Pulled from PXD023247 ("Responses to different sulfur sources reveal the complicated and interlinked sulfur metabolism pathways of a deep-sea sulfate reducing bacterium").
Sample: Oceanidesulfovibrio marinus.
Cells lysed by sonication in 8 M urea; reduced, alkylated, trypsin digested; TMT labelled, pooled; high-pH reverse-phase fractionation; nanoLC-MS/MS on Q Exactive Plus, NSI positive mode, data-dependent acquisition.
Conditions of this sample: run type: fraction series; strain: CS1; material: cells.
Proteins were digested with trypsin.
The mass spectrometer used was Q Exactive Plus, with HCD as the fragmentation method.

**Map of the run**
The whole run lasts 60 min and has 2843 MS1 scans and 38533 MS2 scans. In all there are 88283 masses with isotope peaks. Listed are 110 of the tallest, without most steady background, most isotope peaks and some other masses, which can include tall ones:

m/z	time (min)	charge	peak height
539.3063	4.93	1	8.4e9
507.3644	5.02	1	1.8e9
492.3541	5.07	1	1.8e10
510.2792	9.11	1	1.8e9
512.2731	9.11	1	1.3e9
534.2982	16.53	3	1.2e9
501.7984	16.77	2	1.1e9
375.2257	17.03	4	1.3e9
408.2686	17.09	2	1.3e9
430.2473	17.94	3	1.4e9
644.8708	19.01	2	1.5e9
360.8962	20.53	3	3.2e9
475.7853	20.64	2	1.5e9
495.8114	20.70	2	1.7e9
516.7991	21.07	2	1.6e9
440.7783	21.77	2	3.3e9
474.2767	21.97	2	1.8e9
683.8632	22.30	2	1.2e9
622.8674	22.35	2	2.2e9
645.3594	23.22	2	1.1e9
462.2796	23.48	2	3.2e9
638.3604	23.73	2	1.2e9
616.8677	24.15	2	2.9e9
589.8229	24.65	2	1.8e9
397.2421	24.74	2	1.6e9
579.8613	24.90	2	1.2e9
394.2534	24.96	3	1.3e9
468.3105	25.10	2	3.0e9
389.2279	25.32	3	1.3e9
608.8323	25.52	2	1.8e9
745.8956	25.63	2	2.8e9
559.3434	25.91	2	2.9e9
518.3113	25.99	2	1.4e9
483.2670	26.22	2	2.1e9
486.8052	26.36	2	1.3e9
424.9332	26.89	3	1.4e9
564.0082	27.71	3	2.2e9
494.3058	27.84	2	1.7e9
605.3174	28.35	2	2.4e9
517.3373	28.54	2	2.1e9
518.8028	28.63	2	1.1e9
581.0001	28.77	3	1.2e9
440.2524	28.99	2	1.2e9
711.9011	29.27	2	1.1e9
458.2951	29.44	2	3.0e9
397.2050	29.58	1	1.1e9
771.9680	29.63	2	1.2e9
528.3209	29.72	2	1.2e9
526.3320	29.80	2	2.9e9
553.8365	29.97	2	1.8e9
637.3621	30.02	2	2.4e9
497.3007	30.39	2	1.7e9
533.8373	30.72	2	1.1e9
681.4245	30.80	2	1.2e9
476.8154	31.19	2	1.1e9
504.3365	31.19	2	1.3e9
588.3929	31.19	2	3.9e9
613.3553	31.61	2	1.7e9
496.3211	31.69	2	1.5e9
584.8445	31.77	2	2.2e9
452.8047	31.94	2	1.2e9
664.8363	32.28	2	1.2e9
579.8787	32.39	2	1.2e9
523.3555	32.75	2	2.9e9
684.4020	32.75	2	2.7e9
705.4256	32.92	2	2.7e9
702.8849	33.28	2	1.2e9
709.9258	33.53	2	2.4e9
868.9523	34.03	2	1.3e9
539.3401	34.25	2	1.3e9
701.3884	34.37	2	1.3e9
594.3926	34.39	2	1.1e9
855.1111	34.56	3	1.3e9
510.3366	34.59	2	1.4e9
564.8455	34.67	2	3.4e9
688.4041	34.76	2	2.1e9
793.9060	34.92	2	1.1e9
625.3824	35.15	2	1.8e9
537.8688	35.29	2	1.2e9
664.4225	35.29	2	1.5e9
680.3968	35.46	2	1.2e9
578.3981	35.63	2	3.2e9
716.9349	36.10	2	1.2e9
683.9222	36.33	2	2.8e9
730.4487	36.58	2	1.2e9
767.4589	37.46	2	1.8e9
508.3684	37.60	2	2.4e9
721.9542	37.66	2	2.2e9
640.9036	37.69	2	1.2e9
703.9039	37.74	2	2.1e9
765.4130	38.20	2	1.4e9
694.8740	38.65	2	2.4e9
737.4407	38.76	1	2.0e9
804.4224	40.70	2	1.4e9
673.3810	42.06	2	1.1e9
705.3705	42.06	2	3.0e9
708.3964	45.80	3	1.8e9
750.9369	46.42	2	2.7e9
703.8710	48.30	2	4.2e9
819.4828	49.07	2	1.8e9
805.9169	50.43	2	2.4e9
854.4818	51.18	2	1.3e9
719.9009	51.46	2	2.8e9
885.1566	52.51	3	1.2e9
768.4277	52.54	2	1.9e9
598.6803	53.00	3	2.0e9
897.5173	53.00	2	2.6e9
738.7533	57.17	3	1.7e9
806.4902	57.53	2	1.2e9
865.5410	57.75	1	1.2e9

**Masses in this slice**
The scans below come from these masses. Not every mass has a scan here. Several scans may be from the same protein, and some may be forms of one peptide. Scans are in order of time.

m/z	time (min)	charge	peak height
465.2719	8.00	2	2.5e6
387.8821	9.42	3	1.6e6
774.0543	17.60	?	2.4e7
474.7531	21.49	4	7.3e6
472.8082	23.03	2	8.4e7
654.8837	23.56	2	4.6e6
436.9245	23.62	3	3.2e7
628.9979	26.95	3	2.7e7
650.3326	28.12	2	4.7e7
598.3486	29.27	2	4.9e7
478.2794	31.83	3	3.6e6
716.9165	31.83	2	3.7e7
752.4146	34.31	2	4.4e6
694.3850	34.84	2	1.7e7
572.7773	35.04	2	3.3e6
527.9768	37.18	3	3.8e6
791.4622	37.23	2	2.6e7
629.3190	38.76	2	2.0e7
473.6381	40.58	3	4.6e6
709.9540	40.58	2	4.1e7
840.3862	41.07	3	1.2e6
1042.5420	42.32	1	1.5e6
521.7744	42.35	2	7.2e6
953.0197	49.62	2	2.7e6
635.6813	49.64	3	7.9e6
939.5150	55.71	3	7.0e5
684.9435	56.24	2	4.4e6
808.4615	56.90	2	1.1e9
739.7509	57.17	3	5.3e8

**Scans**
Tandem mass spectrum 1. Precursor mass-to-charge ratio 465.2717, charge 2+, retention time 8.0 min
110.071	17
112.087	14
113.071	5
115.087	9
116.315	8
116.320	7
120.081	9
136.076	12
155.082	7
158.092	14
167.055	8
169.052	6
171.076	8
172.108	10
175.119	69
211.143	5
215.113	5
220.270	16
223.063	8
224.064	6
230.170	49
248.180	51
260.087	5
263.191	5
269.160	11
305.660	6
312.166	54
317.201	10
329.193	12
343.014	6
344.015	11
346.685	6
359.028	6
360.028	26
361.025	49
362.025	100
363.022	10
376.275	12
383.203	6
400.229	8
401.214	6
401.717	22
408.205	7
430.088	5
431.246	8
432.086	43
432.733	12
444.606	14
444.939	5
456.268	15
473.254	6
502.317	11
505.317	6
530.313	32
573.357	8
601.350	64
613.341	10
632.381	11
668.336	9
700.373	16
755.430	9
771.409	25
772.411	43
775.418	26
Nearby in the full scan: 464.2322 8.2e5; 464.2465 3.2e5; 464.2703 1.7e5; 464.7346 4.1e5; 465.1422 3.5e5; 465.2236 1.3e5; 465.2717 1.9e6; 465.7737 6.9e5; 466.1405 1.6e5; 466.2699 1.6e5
Interpretation: (+229.16)-SGGVAPGR
Estimated confidence: 0.99
Source protein: Autotransporter domain-containing protein (E8L03_19150, A0ABX6NLI6)
Peaks accounted for:
112.087: imm(R-NH3)
158.092: y1-NH3
175.119: y1
215.113: y2-NH3
230.170: cleaved tag
312.166: y3-NH3
317.201: b1
329.193: y3
383.203: y4-NH3
400.229: y4
431.246: b3
456.268: precursor-H2O(2+)
502.317: a4
530.313: b4
573.357: a5
601.350: b5
613.341: y7
755.430: b7

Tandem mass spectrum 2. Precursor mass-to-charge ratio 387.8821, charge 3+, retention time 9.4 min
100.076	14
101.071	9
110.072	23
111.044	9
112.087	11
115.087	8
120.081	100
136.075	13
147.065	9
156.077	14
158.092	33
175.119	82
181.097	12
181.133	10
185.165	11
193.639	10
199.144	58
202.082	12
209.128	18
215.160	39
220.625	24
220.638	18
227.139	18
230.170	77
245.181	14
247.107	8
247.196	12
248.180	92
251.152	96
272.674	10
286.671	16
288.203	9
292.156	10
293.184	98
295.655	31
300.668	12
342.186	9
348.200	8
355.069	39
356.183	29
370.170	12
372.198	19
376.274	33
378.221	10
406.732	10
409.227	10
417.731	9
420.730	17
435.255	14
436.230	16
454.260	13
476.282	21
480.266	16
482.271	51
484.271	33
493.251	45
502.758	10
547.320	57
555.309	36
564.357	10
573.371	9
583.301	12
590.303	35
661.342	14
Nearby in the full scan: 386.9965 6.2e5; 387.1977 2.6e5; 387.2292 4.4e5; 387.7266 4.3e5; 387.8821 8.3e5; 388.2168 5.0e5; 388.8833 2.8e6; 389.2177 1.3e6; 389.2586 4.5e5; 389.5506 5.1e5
Interpretation: (+229.16)-RDAPGGGFR
Estimated confidence: 0.99
Source protein: Glycosyltransferase family 2 protein (E8L03_01660, A0ABX6NAU4)
Peaks accounted for:
112.087: imm(R-NH3)
120.081: imm(F)
158.092: y1-NH3
175.119: y1
193.639: b1(2+)
230.170: cleaved tag
251.152: b2(2+)
286.671: b3(2+)
295.655: y6(2+)
420.730: b7(2+)
436.230: y4
484.271: b2-NH3
493.251: y5
555.309: b3-NH3
590.303: y6
661.342: y7

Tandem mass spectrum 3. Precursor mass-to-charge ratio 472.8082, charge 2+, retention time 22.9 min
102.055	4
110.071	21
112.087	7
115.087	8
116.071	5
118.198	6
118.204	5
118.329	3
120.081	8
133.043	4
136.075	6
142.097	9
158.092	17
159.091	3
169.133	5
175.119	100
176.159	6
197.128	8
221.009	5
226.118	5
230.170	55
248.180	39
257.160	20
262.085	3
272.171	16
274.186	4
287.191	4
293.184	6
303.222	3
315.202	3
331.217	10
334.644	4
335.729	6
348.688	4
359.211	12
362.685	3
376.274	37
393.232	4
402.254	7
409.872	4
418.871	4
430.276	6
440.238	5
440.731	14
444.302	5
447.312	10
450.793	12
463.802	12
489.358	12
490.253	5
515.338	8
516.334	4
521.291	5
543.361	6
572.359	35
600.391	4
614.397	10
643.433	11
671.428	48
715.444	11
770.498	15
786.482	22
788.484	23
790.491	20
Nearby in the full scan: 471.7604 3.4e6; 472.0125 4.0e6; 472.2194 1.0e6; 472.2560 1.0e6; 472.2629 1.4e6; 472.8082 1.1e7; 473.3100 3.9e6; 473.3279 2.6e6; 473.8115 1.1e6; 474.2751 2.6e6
Interpretation: (+229.16)-TALGVVR
Estimated confidence: 0.99
Source protein: DUF2336 domain-containing protein (E8L03_01560, A0ABX6NDM9)
Peaks accounted for:
112.087: imm(R-NH3)
158.092: y1-NH3
175.119: y1
230.170: cleaved tag
257.160: y2-NH3
274.186: y2
303.222: a1
331.217: b1
402.254: b2
430.276: y4
463.802: precursor-H2O(2+)
515.338: b3
543.361: y5
572.359: b4
614.397: y6
643.433: a5
671.428: b5
770.498: b6

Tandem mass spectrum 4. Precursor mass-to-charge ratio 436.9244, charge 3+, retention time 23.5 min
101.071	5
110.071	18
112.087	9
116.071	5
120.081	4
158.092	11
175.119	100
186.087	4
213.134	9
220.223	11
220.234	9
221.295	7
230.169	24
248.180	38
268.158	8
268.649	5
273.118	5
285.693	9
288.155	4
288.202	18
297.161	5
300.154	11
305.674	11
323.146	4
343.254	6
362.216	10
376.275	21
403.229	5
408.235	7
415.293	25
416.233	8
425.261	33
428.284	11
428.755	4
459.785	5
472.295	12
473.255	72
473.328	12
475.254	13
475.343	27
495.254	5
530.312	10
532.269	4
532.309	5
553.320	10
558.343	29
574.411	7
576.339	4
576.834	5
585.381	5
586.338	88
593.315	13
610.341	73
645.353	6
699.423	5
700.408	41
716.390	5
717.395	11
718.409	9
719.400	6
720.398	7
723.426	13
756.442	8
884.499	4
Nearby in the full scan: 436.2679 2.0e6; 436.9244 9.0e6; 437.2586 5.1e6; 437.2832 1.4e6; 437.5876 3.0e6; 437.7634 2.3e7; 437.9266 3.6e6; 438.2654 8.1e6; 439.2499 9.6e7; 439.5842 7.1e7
Interpretation: (+229.16)-DAGLLGQHIR
Estimated confidence: 0.99
Source protein: Autotransporter domain-containing protein (E8L03_19150, A0ABX6NLI6)
Peaks accounted for:
101.071: imm(Q)
110.071: imm(H)
112.087: imm(R-NH3)
158.092: y1-NH3
175.119: y1
186.087: internal-GQ
213.134: y3(2+)
230.169: cleaved tag
268.649: y4-NH3(2+)
288.202: y2
297.161: y5-NH3(2+)
305.674: y5(2+)
323.146: internal-GQH
362.216: y6(2+)
408.235: y3-NH3
416.233: b2
425.261: y3
473.255: b3
553.320: y4
558.343: a4
586.338: b4
593.315: y5-NH3
610.341: y5
699.423: b5
723.426: y6
756.442: b6
884.499: b7

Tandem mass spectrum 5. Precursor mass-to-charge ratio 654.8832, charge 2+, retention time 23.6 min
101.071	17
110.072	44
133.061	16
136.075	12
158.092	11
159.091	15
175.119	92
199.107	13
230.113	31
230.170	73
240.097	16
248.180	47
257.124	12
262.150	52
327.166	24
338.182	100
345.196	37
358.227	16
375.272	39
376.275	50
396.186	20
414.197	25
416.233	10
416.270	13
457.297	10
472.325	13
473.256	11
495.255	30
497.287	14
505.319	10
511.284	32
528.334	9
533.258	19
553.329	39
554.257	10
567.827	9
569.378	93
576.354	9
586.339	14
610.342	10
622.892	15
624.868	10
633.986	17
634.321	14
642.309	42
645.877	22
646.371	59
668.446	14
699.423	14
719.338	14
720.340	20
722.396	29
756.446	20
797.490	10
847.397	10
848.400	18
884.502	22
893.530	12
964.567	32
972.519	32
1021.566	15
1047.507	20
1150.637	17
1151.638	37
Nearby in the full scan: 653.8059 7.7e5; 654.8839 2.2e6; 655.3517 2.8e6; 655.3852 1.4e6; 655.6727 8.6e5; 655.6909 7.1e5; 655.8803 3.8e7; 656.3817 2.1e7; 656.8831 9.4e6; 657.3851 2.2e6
Same neutral mass as scan 4, at another charge and at about the same time. Shared peaks include that scan's b2, b3, b4, b5, b6, b7, y1 and y5.
Interpretation: (+229.16)-DAGLLGQHIR
Estimated confidence: 0.99
Source protein: Autotransporter domain-containing protein (E8L03_19150, A0ABX6NLI6)
Peaks accounted for:
101.071: imm(Q)
110.072: imm(H)
158.092: y1-NH3
175.119: y1
230.170: cleaved tag
345.196: b1
416.233: b2
473.256: b3
511.284: b8(2+)
567.827: b9(2+)
586.339: b4
610.342: y5
645.877: precursor-H2O(2+)
646.371: precursor-NH3(2+)
699.423: b5
756.446: b6
884.502: b7
893.530: y8
964.567: y9
1021.566: b8

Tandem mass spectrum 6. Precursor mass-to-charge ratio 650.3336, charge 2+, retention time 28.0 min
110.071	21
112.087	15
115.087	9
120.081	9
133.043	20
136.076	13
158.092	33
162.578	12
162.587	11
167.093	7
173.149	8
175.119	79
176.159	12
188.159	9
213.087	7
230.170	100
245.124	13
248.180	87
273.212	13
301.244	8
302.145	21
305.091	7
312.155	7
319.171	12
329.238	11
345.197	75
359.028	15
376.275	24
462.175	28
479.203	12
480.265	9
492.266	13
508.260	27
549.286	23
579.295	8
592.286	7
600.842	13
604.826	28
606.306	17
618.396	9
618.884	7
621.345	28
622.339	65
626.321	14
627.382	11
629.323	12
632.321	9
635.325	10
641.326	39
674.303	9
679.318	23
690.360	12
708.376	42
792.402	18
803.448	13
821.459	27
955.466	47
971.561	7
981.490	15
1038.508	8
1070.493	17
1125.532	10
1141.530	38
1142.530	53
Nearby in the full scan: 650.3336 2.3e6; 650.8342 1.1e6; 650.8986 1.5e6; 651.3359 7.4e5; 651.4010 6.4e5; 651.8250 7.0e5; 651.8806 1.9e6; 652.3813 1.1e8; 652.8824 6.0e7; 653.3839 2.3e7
Interpretation: (+229.16)-DYLSIC(+57.02)GSR
Estimated confidence: 0.99
Source protein: Pyridoxal phosphate-dependent aminotransferase (DQK91_08475, A0A6P1ZIV0)
Peaks accounted for:
112.087: imm(R-NH3)
133.043: imm(C(cam))
136.076: imm(Y)
158.092: y1-NH3
175.119: y1
230.170: cleaved tag
245.124: y2-NH3
302.145: y3-NH3
305.091: internal-C(+57.02)GS
319.171: y3
345.197: b1
462.175: y4-NH3
479.203: y4
480.265: a2
508.260: b2
592.286: y5
621.345: b3
641.326: precursor-H2O(2+)
679.318: y6
690.360: b4-H2O
708.376: b4
792.402: y7
803.448: b5-H2O
821.459: b5
955.466: y8
981.490: b6
1038.508: b7

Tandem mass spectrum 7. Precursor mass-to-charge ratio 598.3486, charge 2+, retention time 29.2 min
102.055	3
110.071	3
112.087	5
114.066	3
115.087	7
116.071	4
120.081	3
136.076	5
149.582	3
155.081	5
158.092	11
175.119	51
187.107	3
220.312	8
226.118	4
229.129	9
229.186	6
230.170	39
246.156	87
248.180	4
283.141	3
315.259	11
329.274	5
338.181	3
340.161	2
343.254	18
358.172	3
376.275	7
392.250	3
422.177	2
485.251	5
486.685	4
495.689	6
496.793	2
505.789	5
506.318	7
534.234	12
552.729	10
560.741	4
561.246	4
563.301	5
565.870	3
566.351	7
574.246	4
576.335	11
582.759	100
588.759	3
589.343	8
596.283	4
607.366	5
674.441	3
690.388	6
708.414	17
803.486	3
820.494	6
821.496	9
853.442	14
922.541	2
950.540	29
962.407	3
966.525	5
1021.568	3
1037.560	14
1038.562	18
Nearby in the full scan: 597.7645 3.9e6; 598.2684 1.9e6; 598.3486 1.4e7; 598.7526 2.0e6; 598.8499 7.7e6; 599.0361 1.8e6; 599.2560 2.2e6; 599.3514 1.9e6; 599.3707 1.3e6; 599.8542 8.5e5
Interpretation: (+229.16)-LYTTIEAR
Estimated confidence: 0.99
Source protein: Pyridoxal phosphate-dependent aminotransferase (DQK91_08475, A0A6P1ZIV0)
Peaks accounted for:
102.055: imm(E)
112.087: imm(R-NH3)
136.076: imm(Y)
158.092: y1-NH3
175.119: y1
229.129: y2-NH3
230.170: cleaved tag
246.156: y2
315.259: a1
343.254: b1
358.172: y3-NH3
506.318: b2
589.343: precursor-H2O(2+)
607.366: b3
708.414: b4
803.486: b5-H2O
821.496: b5
853.442: y7
922.541: a6
950.540: b6
1021.568: b7

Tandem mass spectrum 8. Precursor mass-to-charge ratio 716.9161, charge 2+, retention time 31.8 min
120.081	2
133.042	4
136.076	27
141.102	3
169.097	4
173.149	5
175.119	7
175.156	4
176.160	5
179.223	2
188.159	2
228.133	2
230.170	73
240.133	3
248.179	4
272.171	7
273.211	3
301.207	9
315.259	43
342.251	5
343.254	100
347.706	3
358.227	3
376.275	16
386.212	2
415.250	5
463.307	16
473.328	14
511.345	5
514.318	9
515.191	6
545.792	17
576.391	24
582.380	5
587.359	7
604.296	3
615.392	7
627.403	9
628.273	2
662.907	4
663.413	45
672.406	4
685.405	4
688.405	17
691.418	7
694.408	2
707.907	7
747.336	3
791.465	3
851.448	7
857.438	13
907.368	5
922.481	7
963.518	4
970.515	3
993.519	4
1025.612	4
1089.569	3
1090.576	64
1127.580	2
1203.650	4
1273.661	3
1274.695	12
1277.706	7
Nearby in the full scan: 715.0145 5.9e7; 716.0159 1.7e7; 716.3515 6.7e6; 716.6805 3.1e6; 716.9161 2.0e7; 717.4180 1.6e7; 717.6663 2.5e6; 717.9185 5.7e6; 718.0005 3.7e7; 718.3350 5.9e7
Interpretation: (+229.16)-LPAAC(+57.02)DISK(+229.16)
Estimated confidence: 0.99
Source protein: Pyridoxal phosphate-dependent aminotransferase (DQK91_08475, A0A6P1ZIV0)
Peaks accounted for:
133.042: imm(C(cam))
141.102: internal-PA-CO
169.097: internal-PA
230.170: cleaved tag
240.133: internal-PAA
315.259: a1
343.254: b1
376.275: y1
463.307: y2
511.345: b3
515.191: internal-PAAC(+57.02)D
545.792: y8(2+)
576.391: y3
582.380: b4
628.273: internal-PAAC(+57.02)DI
691.418: y4
707.907: precursor-H2O(2+)
851.448: y5
857.438: b6
922.481: y6
970.515: b7
993.519: y7
1090.576: y8

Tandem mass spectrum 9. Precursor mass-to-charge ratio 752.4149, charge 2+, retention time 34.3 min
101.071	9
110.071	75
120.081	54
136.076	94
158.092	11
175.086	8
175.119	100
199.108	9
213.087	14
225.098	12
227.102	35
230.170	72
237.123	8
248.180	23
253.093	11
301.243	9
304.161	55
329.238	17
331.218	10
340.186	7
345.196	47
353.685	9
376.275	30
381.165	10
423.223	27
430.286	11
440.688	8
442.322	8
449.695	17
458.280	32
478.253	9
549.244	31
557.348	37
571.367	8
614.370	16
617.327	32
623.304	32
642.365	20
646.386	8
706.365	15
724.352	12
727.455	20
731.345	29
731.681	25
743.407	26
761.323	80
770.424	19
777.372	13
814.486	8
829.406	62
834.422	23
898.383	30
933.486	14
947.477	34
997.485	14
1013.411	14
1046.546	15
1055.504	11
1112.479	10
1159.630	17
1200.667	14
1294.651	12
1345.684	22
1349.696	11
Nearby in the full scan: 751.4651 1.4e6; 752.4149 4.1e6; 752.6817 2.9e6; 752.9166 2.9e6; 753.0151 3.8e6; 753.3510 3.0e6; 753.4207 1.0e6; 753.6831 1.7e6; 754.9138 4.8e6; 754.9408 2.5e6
Interpretation: (+229.16)-DLVGISVSAEER
Estimated confidence: 0.99
Source protein: ABC transporter permease (DQK91_19550, A0A6P1ZBP9)
Peaks accounted for:
158.092: y1-NH3
175.119: y1
230.170: cleaved tag
304.161: y2
345.196: b1
430.286: a2
458.280: b2
557.348: b3
614.370: b4
727.455: b5
743.407: precursor-H2O(2+)
777.372: y7
814.486: b6
947.477: y9
1046.546: y10
1159.630: y11
1200.667: b10

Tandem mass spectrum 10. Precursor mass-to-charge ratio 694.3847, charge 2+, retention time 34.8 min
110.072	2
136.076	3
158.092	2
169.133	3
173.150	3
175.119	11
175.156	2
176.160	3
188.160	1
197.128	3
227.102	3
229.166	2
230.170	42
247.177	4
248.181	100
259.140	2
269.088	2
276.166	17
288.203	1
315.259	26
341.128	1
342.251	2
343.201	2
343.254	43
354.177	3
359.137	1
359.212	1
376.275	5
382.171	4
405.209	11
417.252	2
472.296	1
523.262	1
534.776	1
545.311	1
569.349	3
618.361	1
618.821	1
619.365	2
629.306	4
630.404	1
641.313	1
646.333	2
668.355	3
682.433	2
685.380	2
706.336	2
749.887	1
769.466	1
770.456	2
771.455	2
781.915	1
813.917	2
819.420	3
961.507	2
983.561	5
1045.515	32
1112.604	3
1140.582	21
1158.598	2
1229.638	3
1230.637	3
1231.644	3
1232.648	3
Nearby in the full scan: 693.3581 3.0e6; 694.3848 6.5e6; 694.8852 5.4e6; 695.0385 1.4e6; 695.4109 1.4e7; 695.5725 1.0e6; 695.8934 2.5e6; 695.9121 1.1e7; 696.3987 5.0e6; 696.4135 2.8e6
Interpretation: (+229.16)-IPEISVDETR
Estimated confidence: 0.99
Source protein: DUF2336 domain-containing protein (E8L03_01560, A0ABX6NDM9)
Peaks accounted for:
158.092: y1-NH3
175.119: y1
230.170: cleaved tag
259.140: y2-NH3
276.166: y2
315.259: a1
343.254: b1
405.209: y3
523.262: y9(2+)
569.349: b3
641.313: internal-PEISVD
682.433: b4
685.380: precursor-H2O(2+)
706.336: y6
769.466: b5
819.420: y7
983.561: b7
1045.515: y9
1112.604: b8

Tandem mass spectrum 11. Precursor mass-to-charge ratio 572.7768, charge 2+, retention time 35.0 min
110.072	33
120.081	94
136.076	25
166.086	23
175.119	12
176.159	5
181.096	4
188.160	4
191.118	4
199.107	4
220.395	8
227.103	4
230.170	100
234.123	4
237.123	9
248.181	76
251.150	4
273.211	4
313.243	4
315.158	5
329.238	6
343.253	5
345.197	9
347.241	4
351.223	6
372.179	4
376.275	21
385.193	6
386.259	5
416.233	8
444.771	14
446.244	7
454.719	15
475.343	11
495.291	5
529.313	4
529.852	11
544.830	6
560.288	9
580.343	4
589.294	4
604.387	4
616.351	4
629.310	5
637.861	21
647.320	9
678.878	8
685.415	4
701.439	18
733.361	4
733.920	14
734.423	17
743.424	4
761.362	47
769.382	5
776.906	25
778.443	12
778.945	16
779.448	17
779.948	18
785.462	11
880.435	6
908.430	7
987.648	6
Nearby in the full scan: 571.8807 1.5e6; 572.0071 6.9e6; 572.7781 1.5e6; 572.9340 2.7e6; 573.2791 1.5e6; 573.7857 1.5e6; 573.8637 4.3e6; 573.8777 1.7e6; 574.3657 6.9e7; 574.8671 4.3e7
Interpretation: (+229.16)-SENSNFAF
Estimated confidence: 0.99
Source protein: FAD-dependent oxidoreductase (E8L03_18010, A0ABX6NJ63)
Peaks accounted for:
120.081: imm(F)
166.086: y1
230.170: cleaved tag
237.123: y2
446.244: b2
560.288: b3
629.310: b4-H2O
647.320: b4
761.362: b5
880.435: a6
908.430: b6

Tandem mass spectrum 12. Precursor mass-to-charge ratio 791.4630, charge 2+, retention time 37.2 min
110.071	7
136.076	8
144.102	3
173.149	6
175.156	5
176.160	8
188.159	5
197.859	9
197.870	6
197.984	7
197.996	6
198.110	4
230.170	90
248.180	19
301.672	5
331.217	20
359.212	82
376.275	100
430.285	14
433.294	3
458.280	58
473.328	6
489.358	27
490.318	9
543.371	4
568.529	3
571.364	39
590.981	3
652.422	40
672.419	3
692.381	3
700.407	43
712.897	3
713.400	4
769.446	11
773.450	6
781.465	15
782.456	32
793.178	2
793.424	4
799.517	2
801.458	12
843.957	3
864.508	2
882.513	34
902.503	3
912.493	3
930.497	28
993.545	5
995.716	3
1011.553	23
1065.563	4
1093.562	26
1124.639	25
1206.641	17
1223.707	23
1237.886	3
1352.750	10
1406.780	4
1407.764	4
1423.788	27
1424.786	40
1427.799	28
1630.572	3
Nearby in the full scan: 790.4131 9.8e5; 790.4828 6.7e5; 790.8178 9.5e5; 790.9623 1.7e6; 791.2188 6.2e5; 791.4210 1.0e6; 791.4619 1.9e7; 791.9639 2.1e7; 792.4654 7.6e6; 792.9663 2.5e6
Interpretation: (+229.16)-EVLETEYIK(+229.16)
Estimated confidence: 0.99
Source protein: ABC transporter permease (DQK91_19550, A0A6P1ZBP9)
Peaks accounted for:
136.076: imm(Y)
230.170: cleaved tag
331.217: a1
359.212: b1
376.275: y1
430.285: a2
458.280: b2
489.358: y2
543.371: a3
571.364: b3
652.422: y3
700.407: b4
781.465: y4
782.456: precursor-H2O(2+)
801.458: b5
864.508: y5-H2O
882.513: y5
902.503: a6
912.493: b6-H2O
930.497: b6
993.545: y6-H2O
1011.553: y6
1065.563: a7
1093.562: b7
1124.639: y7
1206.641: b8
1223.707: y8

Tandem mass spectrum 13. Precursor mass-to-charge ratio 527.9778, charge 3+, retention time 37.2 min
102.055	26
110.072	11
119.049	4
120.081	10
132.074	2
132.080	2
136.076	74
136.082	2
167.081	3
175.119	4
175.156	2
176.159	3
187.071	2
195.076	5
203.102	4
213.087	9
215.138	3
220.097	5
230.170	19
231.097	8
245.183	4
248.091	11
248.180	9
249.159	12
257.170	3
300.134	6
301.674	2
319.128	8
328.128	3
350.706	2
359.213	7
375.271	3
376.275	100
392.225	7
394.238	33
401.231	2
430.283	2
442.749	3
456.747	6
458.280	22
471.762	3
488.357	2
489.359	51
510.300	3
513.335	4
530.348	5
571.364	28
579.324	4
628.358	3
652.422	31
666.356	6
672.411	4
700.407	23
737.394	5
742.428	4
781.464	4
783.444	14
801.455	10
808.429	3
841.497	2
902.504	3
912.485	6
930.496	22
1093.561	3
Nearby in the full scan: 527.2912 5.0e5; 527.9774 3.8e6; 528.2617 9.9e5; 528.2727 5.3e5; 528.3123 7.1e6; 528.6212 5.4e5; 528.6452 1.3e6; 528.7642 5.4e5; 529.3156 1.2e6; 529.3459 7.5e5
Same neutral mass as scan 12, at another charge and at about the same time. The peaks in common include that scan's b4, b5, b6, b7, y1, y2, y3 and y4.
Interpretation: (+229.16)-EVLETEYIK(+229.16)
Estimated confidence: 0.99
Source protein: ABC transporter permease (DQK91_19550, A0A6P1ZBP9)
Peaks accounted for:
102.055: imm(E)
136.076: imm(Y)
203.102: internal-ET-CO
213.087: internal-ET-H2O
230.170: cleaved tag
231.097: internal-ET
245.183: y2(2+)
359.213: b1
376.275: y1
430.283: a2
458.280: b2
489.359: y2
571.364: b3
652.422: y3
672.411: a4
700.407: b4
781.464: y4
783.444: b5-H2O
801.455: b5
902.504: a6
912.485: b6-H2O
930.496: b6
1093.561: b7

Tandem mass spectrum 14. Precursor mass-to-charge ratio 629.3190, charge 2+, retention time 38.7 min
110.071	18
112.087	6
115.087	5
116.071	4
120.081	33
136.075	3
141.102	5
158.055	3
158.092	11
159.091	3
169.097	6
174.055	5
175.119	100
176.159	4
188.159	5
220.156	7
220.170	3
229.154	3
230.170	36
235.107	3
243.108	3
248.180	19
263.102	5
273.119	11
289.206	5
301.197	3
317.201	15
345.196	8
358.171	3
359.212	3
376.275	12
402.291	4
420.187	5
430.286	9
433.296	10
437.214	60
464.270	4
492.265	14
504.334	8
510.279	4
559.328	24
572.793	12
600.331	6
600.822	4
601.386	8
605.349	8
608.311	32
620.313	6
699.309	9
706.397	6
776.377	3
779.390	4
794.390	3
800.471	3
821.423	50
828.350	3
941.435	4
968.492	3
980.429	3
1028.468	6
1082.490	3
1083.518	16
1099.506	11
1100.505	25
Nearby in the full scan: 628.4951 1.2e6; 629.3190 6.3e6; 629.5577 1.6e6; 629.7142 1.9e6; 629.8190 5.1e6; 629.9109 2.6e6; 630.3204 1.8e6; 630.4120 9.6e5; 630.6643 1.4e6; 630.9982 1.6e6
Interpretation: (+229.16)-DC(+57.02)GHEVRR
Estimated confidence: 0.30
Alternative assignments: anything else (prob. 0.70)
Source protein: (Fe-S)-binding protein (DQK91_07980, A0A6P1ZHK8), if the peptide is right
Peaks accounted for:
110.071: imm(H)
112.087: imm(R-NH3)
158.092: y1-NH3
175.119: y1
230.170: cleaved tag
317.201: a1
345.196: b1
430.286: y3
559.328: y4
620.313: precursor-H2O(2+)
699.309: b4
828.350: b5
1083.518: b7

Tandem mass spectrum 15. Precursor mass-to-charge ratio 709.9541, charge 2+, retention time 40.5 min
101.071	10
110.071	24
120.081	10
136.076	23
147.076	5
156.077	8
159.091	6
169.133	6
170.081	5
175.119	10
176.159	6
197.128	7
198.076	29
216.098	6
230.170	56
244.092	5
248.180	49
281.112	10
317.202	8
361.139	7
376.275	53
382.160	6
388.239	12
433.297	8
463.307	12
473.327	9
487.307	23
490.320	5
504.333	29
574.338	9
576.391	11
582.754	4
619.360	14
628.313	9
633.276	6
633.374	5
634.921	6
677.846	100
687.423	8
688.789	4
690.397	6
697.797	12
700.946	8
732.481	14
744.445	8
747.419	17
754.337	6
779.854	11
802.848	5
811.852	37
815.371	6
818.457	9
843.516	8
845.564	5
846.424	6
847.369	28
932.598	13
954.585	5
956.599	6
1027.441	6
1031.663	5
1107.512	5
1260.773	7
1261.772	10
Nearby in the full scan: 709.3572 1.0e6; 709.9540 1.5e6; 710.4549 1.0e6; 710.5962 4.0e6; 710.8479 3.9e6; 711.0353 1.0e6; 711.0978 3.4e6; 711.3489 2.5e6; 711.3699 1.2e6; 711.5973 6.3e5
Interpretation: (+229.16)-SAVSLGVLSK(+229.16)
Estimated confidence: 0.99
Source protein: Pyridoxal phosphate-dependent aminotransferase (DQK91_08475, A0A6P1ZIV0)
Peaks accounted for:
230.170: cleaved tag
317.202: b1
376.275: y1
388.239: b2
463.307: y2
487.307: b3
574.338: b4
576.391: y3
687.423: b5
700.946: precursor-H2O(2+)
732.481: y5
744.445: b6
843.516: b7
845.564: y6
932.598: y7
956.599: b8
1031.663: y8
Probably co-isolated: (+229.16)-DDM(+15.99)WAYHTELDALSQAGADQK(+229.16), 4+, precursor 710.60. Ions: y2 504.333, y3 619.360, y4 690.397, y5 747.419, y6 818.457, b6 1027.441

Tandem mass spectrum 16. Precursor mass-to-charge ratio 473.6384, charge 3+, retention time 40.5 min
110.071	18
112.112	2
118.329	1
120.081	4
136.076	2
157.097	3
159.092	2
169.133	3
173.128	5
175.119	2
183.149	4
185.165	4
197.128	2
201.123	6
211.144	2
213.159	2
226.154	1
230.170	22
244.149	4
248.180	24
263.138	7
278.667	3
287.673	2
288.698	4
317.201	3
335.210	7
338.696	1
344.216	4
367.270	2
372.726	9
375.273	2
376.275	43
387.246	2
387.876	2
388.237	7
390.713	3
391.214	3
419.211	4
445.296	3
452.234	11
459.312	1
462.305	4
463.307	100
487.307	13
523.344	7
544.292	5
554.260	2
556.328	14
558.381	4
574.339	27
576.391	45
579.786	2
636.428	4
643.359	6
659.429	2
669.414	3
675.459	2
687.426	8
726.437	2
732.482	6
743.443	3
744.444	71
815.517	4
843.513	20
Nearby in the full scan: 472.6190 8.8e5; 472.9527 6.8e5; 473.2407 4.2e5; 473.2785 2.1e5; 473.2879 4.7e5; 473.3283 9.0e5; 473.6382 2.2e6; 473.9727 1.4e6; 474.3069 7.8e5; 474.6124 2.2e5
Same neutral mass as scan 15, in a different charge state and at about the same time. Shared peaks include scan 15's b4, b5, b6, b7, y1, y2, y3 and y5.
Interpretation: (+229.16)-SAVSLGVLSK(+229.16)
Estimated confidence: 0.99
Source protein: Pyridoxal phosphate-dependent aminotransferase (DQK91_08475, A0A6P1ZIV0)
Peaks accounted for:
157.097: internal-GV
173.128: internal-SL-CO
185.165: internal-VL-CO
201.123: internal-SL
213.159: internal-VL
230.170: cleaved tag
288.698: y3(2+)
317.201: b1
376.275: y1
388.237: b2
445.296: y2-H2O
459.312: a3
463.307: y2
487.307: b3
556.328: b4-H2O
558.381: y3-H2O
574.339: b4
576.391: y3
659.429: a5
669.414: b5-H2O
675.459: y4
687.426: b5
726.437: b6-H2O
732.482: y5
744.444: b6
815.517: a7
843.513: b7

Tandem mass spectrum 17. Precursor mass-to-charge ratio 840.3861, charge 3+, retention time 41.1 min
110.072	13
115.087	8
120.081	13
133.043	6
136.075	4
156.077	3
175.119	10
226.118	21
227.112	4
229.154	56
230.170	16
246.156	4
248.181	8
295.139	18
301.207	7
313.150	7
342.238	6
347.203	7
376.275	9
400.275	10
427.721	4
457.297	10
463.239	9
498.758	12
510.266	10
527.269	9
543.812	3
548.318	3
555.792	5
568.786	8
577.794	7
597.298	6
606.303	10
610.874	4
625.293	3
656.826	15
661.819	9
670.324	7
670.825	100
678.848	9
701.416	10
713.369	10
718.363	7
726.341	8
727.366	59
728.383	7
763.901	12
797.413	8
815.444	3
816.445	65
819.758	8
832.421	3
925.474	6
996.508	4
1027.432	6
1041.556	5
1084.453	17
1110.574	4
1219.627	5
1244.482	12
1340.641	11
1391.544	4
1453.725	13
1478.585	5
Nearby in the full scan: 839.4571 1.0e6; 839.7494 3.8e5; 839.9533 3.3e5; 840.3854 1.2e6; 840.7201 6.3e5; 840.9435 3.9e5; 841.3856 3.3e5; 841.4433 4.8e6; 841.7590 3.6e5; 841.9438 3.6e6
Interpretation: (+229.16)-AVGPFDPQSFC(+57.02)GGEDTDYTAR
Estimated confidence: 0.99
Source protein: Glycosyltransferase family 2 protein (E8L03_01660, A0ABX6NAU4)
Peaks accounted for:
120.081: imm(F)
133.043: imm(C(cam))
136.075: imm(Y)
175.119: y1
230.170: cleaved tag
246.156: y2
301.207: b1
313.150: y5(2+)
347.203: y3
400.275: b2
457.297: b3
510.266: y4
625.293: y5
701.416: b5
726.341: y6
816.445: b6
1027.432: y9
1041.556: b8
1084.453: y10
1110.574: b9-H2O
1244.482: y11
1391.544: y12
1478.585: y13

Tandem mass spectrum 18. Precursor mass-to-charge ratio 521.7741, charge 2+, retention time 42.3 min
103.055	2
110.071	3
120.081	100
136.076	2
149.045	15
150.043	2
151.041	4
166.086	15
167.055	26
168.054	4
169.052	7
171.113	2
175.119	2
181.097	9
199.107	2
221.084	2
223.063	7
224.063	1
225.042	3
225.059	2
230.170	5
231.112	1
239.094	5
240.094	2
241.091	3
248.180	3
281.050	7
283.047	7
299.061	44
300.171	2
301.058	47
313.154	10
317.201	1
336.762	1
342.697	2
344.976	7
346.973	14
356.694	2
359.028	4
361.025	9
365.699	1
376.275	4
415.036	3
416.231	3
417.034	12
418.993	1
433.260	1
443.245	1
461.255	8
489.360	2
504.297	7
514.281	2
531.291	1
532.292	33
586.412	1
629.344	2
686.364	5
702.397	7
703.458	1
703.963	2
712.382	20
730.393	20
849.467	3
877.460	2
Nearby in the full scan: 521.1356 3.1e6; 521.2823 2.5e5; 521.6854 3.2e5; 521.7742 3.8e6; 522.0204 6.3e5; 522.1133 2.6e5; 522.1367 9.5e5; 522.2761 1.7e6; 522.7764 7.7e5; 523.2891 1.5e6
Interpretation: (+229.16)-SGSAPTFF
Estimated confidence: 0.99
Source protein: DUF2336 domain-containing protein (E8L03_01560, A0ABX6NDM9)
Peaks accounted for:
120.081: imm(F)
166.086: y1
171.113: internal-PT-CO
181.097: internal-PT-H2O
199.107: internal-PT
230.170: cleaved tag
313.154: y2
317.201: b1
433.260: a3
443.245: b3-H2O
461.255: b3
504.297: a4
514.281: b4-H2O
532.292: b4
629.344: b5
702.397: a6
712.382: b6-H2O
730.393: b6
849.467: a7
877.460: b7

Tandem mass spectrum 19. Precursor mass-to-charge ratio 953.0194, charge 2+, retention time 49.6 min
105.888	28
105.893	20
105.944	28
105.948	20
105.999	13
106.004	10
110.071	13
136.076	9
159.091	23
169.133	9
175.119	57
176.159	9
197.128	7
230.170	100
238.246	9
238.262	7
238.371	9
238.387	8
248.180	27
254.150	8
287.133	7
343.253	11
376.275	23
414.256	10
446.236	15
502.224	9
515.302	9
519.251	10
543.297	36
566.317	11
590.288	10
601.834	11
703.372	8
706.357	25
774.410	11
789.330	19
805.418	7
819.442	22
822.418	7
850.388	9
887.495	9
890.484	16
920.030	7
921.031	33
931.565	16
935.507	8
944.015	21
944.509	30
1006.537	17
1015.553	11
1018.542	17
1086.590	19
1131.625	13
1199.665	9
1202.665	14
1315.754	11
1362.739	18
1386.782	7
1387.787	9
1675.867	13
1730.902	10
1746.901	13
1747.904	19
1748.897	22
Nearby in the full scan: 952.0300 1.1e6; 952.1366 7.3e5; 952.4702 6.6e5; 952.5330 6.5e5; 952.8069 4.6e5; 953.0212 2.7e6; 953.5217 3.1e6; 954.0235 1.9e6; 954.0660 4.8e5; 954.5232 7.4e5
Interpretation: (+229.16)-PSEYLAQLALASQER
Estimated confidence: 0.99
Source protein: Pyridoxal phosphate-dependent aminotransferase (DQK91_08475, A0A6P1ZIV0)
Peaks accounted for:
136.076: imm(Y)
175.119: y1
230.170: cleaved tag
287.133: y2-NH3
414.256: b2
502.224: y4-NH3
515.302: a3
519.251: y4
543.297: b3
590.288: y5
703.372: y6
706.357: b4
774.410: y7
819.442: b5
887.495: y8
890.484: b6
944.015: precursor-H2O(2+)
944.509: precursor-NH3(2+)
1015.553: y9
1018.542: b7
1086.590: y10
1131.625: b8
1199.665: y11
1202.665: b9
1315.754: b10
1362.739: y12
1386.782: b11
1387.787: b11+i
1730.902: b14

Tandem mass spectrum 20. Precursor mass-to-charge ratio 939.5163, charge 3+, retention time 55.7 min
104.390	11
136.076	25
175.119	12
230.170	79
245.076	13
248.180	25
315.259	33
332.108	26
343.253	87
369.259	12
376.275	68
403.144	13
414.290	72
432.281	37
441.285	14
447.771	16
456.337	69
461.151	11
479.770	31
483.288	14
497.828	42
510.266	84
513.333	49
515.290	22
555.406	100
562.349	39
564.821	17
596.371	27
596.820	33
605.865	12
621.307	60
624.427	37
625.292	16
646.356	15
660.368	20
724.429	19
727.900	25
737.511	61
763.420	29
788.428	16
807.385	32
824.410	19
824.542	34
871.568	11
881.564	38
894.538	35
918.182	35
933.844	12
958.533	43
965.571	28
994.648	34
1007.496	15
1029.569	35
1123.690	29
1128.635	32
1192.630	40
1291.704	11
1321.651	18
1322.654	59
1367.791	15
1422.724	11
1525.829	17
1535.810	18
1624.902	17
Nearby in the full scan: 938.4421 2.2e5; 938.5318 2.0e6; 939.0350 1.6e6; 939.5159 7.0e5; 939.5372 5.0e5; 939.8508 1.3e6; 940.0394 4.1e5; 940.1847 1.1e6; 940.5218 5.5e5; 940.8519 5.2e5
Interpretation: (+229.16)-LAPLLSGLESDEAVYAGLQM(+15.99)HK(+229.16)
Estimated confidence: 0.99
Source protein: DUF2336 domain-containing protein (E8L03_01560, A0ABX6NDM9)
Peaks accounted for:
136.076: imm(Y)
230.170: cleaved tag
245.076: internal-DE
315.259: a1
332.108: internal-ESD
343.253: b1
376.275: y1
403.144: internal-SDEA
414.290: b2
447.771: y6-CH4SO(2+)
461.151: internal-ESDE
479.770: y6(2+)
483.288: y7-CH4SO(2+)
513.333: y2
515.290: y7(2+)
564.821: y8-CH4SO(2+)
596.371: y3-CH4SO
596.820: y8(2+)
624.427: b4
646.356: y9(2+)
660.368: y3
724.429: y4-CH4SO
737.511: b5
788.428: y4
824.542: b6
881.564: b7
894.538: y6-CH4SO
918.182: precursor-CH4SO(3+)
933.844: precursor-NH3(3+)
958.533: y6
965.571: y7-CH4SO
994.648: b8
1029.569: y7
1123.690: b9
1128.635: y8-CH4SO
1192.630: y8
1291.704: y9
1525.829: b13
1624.902: b14
Probably co-isolated: (+229.16)-IIVPFAPGGAVDFTSR, 2+, precursor 938.53. Ions: y1 175.119, b2 456.337, y4 510.266, b3 555.406, y5 625.292, y13 1321.651

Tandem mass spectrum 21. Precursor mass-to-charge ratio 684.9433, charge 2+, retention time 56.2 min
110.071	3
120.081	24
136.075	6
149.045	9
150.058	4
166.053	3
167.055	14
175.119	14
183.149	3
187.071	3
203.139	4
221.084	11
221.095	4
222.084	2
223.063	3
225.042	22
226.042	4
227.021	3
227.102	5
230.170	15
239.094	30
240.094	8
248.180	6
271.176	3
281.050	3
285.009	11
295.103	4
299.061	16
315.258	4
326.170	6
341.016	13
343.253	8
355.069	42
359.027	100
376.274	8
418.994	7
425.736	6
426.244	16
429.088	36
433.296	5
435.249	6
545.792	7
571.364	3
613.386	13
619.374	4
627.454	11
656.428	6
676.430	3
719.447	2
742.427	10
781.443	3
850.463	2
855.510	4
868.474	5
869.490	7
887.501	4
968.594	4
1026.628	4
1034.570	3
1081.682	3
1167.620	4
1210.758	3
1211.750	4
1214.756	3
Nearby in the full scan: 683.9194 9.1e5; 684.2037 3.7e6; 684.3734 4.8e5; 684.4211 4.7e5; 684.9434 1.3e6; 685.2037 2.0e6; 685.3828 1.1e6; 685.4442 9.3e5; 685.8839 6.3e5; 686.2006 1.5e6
Interpretation: (+229.16)-INGIDLLIIR
Estimated confidence: 0.90
Source protein: FAD-dependent oxidoreductase (E8L03_18010, A0ABX6NJ63)
Peaks accounted for:
175.119: y1
230.170: cleaved tag
271.176: y2-NH3
315.258: a1
343.253: b1
627.454: y5
676.430: precursor-NH3(2+)
742.427: b5
855.510: b6
968.594: b7
1026.628: y9
1081.682: b8

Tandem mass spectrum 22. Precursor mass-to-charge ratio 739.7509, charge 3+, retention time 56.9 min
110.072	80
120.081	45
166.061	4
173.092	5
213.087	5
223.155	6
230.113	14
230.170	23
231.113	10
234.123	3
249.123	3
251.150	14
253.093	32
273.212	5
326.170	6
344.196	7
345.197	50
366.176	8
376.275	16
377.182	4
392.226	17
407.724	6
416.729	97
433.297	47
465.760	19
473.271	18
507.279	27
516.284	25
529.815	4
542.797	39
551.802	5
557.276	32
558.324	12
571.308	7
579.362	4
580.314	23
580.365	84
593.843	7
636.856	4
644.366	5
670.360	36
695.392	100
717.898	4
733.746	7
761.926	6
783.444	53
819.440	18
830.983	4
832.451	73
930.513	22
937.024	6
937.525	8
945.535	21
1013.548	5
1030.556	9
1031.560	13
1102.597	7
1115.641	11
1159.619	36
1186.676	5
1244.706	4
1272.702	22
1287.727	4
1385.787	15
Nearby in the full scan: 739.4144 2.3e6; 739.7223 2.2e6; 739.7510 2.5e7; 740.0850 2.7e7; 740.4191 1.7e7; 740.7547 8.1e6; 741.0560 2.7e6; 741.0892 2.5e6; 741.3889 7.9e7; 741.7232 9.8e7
Interpretation: (+229.16)-DPDILFTAGLLHDFGK(+229.16)
Estimated confidence: 0.99
Source protein: HDOD domain-containing protein (E8L03_19050, A0ABX6NJV6)
Peaks accounted for:
110.072: imm(H)
120.081: imm(F)
173.092: internal-TA
213.087: internal-PD
223.155: internal-LH-CO
230.113: internal-TAG
230.170: cleaved tag
231.113: internal-FT-H2O
249.123: internal-FT
251.150: internal-LH
253.093: internal-HD
326.170: internal-PDI
345.197: b1
366.176: internal-LHD
376.275: y1
377.182: internal-FTAG
407.724: y5-H2O(2+)
416.729: y5(2+)
433.297: y2
473.271: y6(2+)
529.815: y7(2+)
557.276: b3
558.324: y8(2+)
580.365: y3
593.843: y9(2+)
644.366: y10(2+)
670.360: b4
695.392: y4
717.898: y11(2+)
733.746: precursor-H2O(3+)
761.926: b12(2+)
783.444: b5
819.440: b13(2+)
830.983: y13(2+)
832.451: y5
930.513: b6
937.024: y15(2+)
937.525: y15(2+)+i
945.535: y6
1013.548: b7-H2O
1031.560: b7
1102.597: b8
1115.641: y8
1159.619: b9
1186.676: y9
1244.706: a10
1272.702: b10
1287.727: y10
1385.787: b11

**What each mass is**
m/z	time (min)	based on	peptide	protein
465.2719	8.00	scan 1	(+229.16)-SGGVAPGR	Autotransporter domain-containing protein (A0ABX6NLI6)
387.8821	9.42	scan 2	(+229.16)-RDAPGGGFR	Glycosyltransferase family 2 protein (A0ABX6NAU4)
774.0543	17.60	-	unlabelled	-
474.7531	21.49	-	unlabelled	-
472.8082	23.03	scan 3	(+229.16)-TALGVVR	DUF2336 domain-containing protein (A0ABX6NDM9)
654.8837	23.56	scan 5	(+229.16)-DAGLLGQHIR	Autotransporter domain-containing protein (A0ABX6NLI6)
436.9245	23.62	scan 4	(+229.16)-DAGLLGQHIR	Autotransporter domain-containing protein (A0ABX6NLI6)
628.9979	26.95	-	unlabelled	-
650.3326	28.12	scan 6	(+229.16)-DYLSIC(+57.02)GSR	Pyridoxal phosphate-dependent aminotransferase (A0A6P1ZIV0)
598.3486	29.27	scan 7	(+229.16)-LYTTIEAR	Pyridoxal phosphate-dependent aminotransferase (A0A6P1ZIV0)
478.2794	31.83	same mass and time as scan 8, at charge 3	(+229.16)-LPAAC(+57.02)DISK(+229.16)	Pyridoxal phosphate-dependent aminotransferase (A0A6P1ZIV0)
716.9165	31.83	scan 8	(+229.16)-LPAAC(+57.02)DISK(+229.16)	Pyridoxal phosphate-dependent aminotransferase (A0A6P1ZIV0)
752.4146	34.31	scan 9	(+229.16)-DLVGISVSAEER	ABC transporter permease (A0A6P1ZBP9)
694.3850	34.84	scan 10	(+229.16)-IPEISVDETR	DUF2336 domain-containing protein (A0ABX6NDM9)
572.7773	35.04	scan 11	(+229.16)-SENSNFAF	FAD-dependent oxidoreductase (A0ABX6NJ63)
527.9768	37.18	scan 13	(+229.16)-EVLETEYIK(+229.16)	ABC transporter permease (A0A6P1ZBP9)
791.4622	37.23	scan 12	(+229.16)-EVLETEYIK(+229.16)	ABC transporter permease (A0A6P1ZBP9)
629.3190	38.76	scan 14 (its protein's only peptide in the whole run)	(+229.16)-DC(+57.02)GHEVRR (only a guess)	(Fe-S)-binding protein (A0A6P1ZHK8), if the peptide is right (rests on one peptide)
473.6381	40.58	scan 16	(+229.16)-SAVSLGVLSK(+229.16)	Pyridoxal phosphate-dependent aminotransferase (A0A6P1ZIV0)
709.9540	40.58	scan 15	(+229.16)-SAVSLGVLSK(+229.16)	Pyridoxal phosphate-dependent aminotransferase (A0A6P1ZIV0)
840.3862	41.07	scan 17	(+229.16)-AVGPFDPQSFC(+57.02)GGEDTDYTAR	Glycosyltransferase family 2 protein (A0ABX6NAU4)
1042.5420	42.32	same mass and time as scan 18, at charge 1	(+229.16)-SGSAPTFF	DUF2336 domain-containing protein (A0ABX6NDM9)
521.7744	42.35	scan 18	(+229.16)-SGSAPTFF	DUF2336 domain-containing protein (A0ABX6NDM9)
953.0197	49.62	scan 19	(+229.16)-PSEYLAQLALASQER	Pyridoxal phosphate-dependent aminotransferase (A0A6P1ZIV0)
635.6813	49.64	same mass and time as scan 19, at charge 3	(+229.16)-PSEYLAQLALASQER	Pyridoxal phosphate-dependent aminotransferase (A0A6P1ZIV0)
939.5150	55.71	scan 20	(+229.16)-LAPLLSGLESDEAVYAGLQM(+15.99)HK(+229.16)	DUF2336 domain-containing protein (A0ABX6NDM9)
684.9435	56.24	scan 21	(+229.16)-INGIDLLIIR	FAD-dependent oxidoreductase (A0ABX6NJ63)
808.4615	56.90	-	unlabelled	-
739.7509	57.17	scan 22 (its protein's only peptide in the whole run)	(+229.16)-DPDILFTAGLLHDFGK(+229.16)	HDOD domain-containing protein (A0ABX6NJV6) (rests on one peptide)

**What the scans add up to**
- Scans 1, 4 and 5: 2 peptides of Autotransporter domain-containing protein (E8L03_19150, A0ABX6NLI6). These scans cover residues 1001-1008 and 1197-1206 of its 1317 residues.
- Scans 2 and 17: 2 peptides of Glycosyltransferase family 2 protein (E8L03_01660, A0ABX6NAU4). These scans cover residues 193-213 and 257-265 of its 349 residues.
- Scans 3, 10, 18 and 20: 4 peptides of DUF2336 domain-containing protein (E8L03_01560, A0ABX6NDM9). These scans cover residues 99-105, 175-182, 188-209 and 241-250 of its 297 residues.
- Scans 6, 7, 8, 15, 16 and 19: 5 peptides of Pyridoxal phosphate-dependent aminotransferase (DQK91_08475, A0A6P1ZIV0). These scans cover residues 70-77, 202-220 and 248-271 of its 381 residues.
- Scans 9, 12 and 13: 2 peptides of ABC transporter permease (DQK91_19550, A0A6P1ZBP9). These scans cover residues 36-47 and 214-222 of its 325 residues.
- Scans 11 and 21: 2 peptides of FAD-dependent oxidoreductase (E8L03_18010, A0ABX6NJ63). These scans cover residues 137-146 and 300-307 of its 468 residues.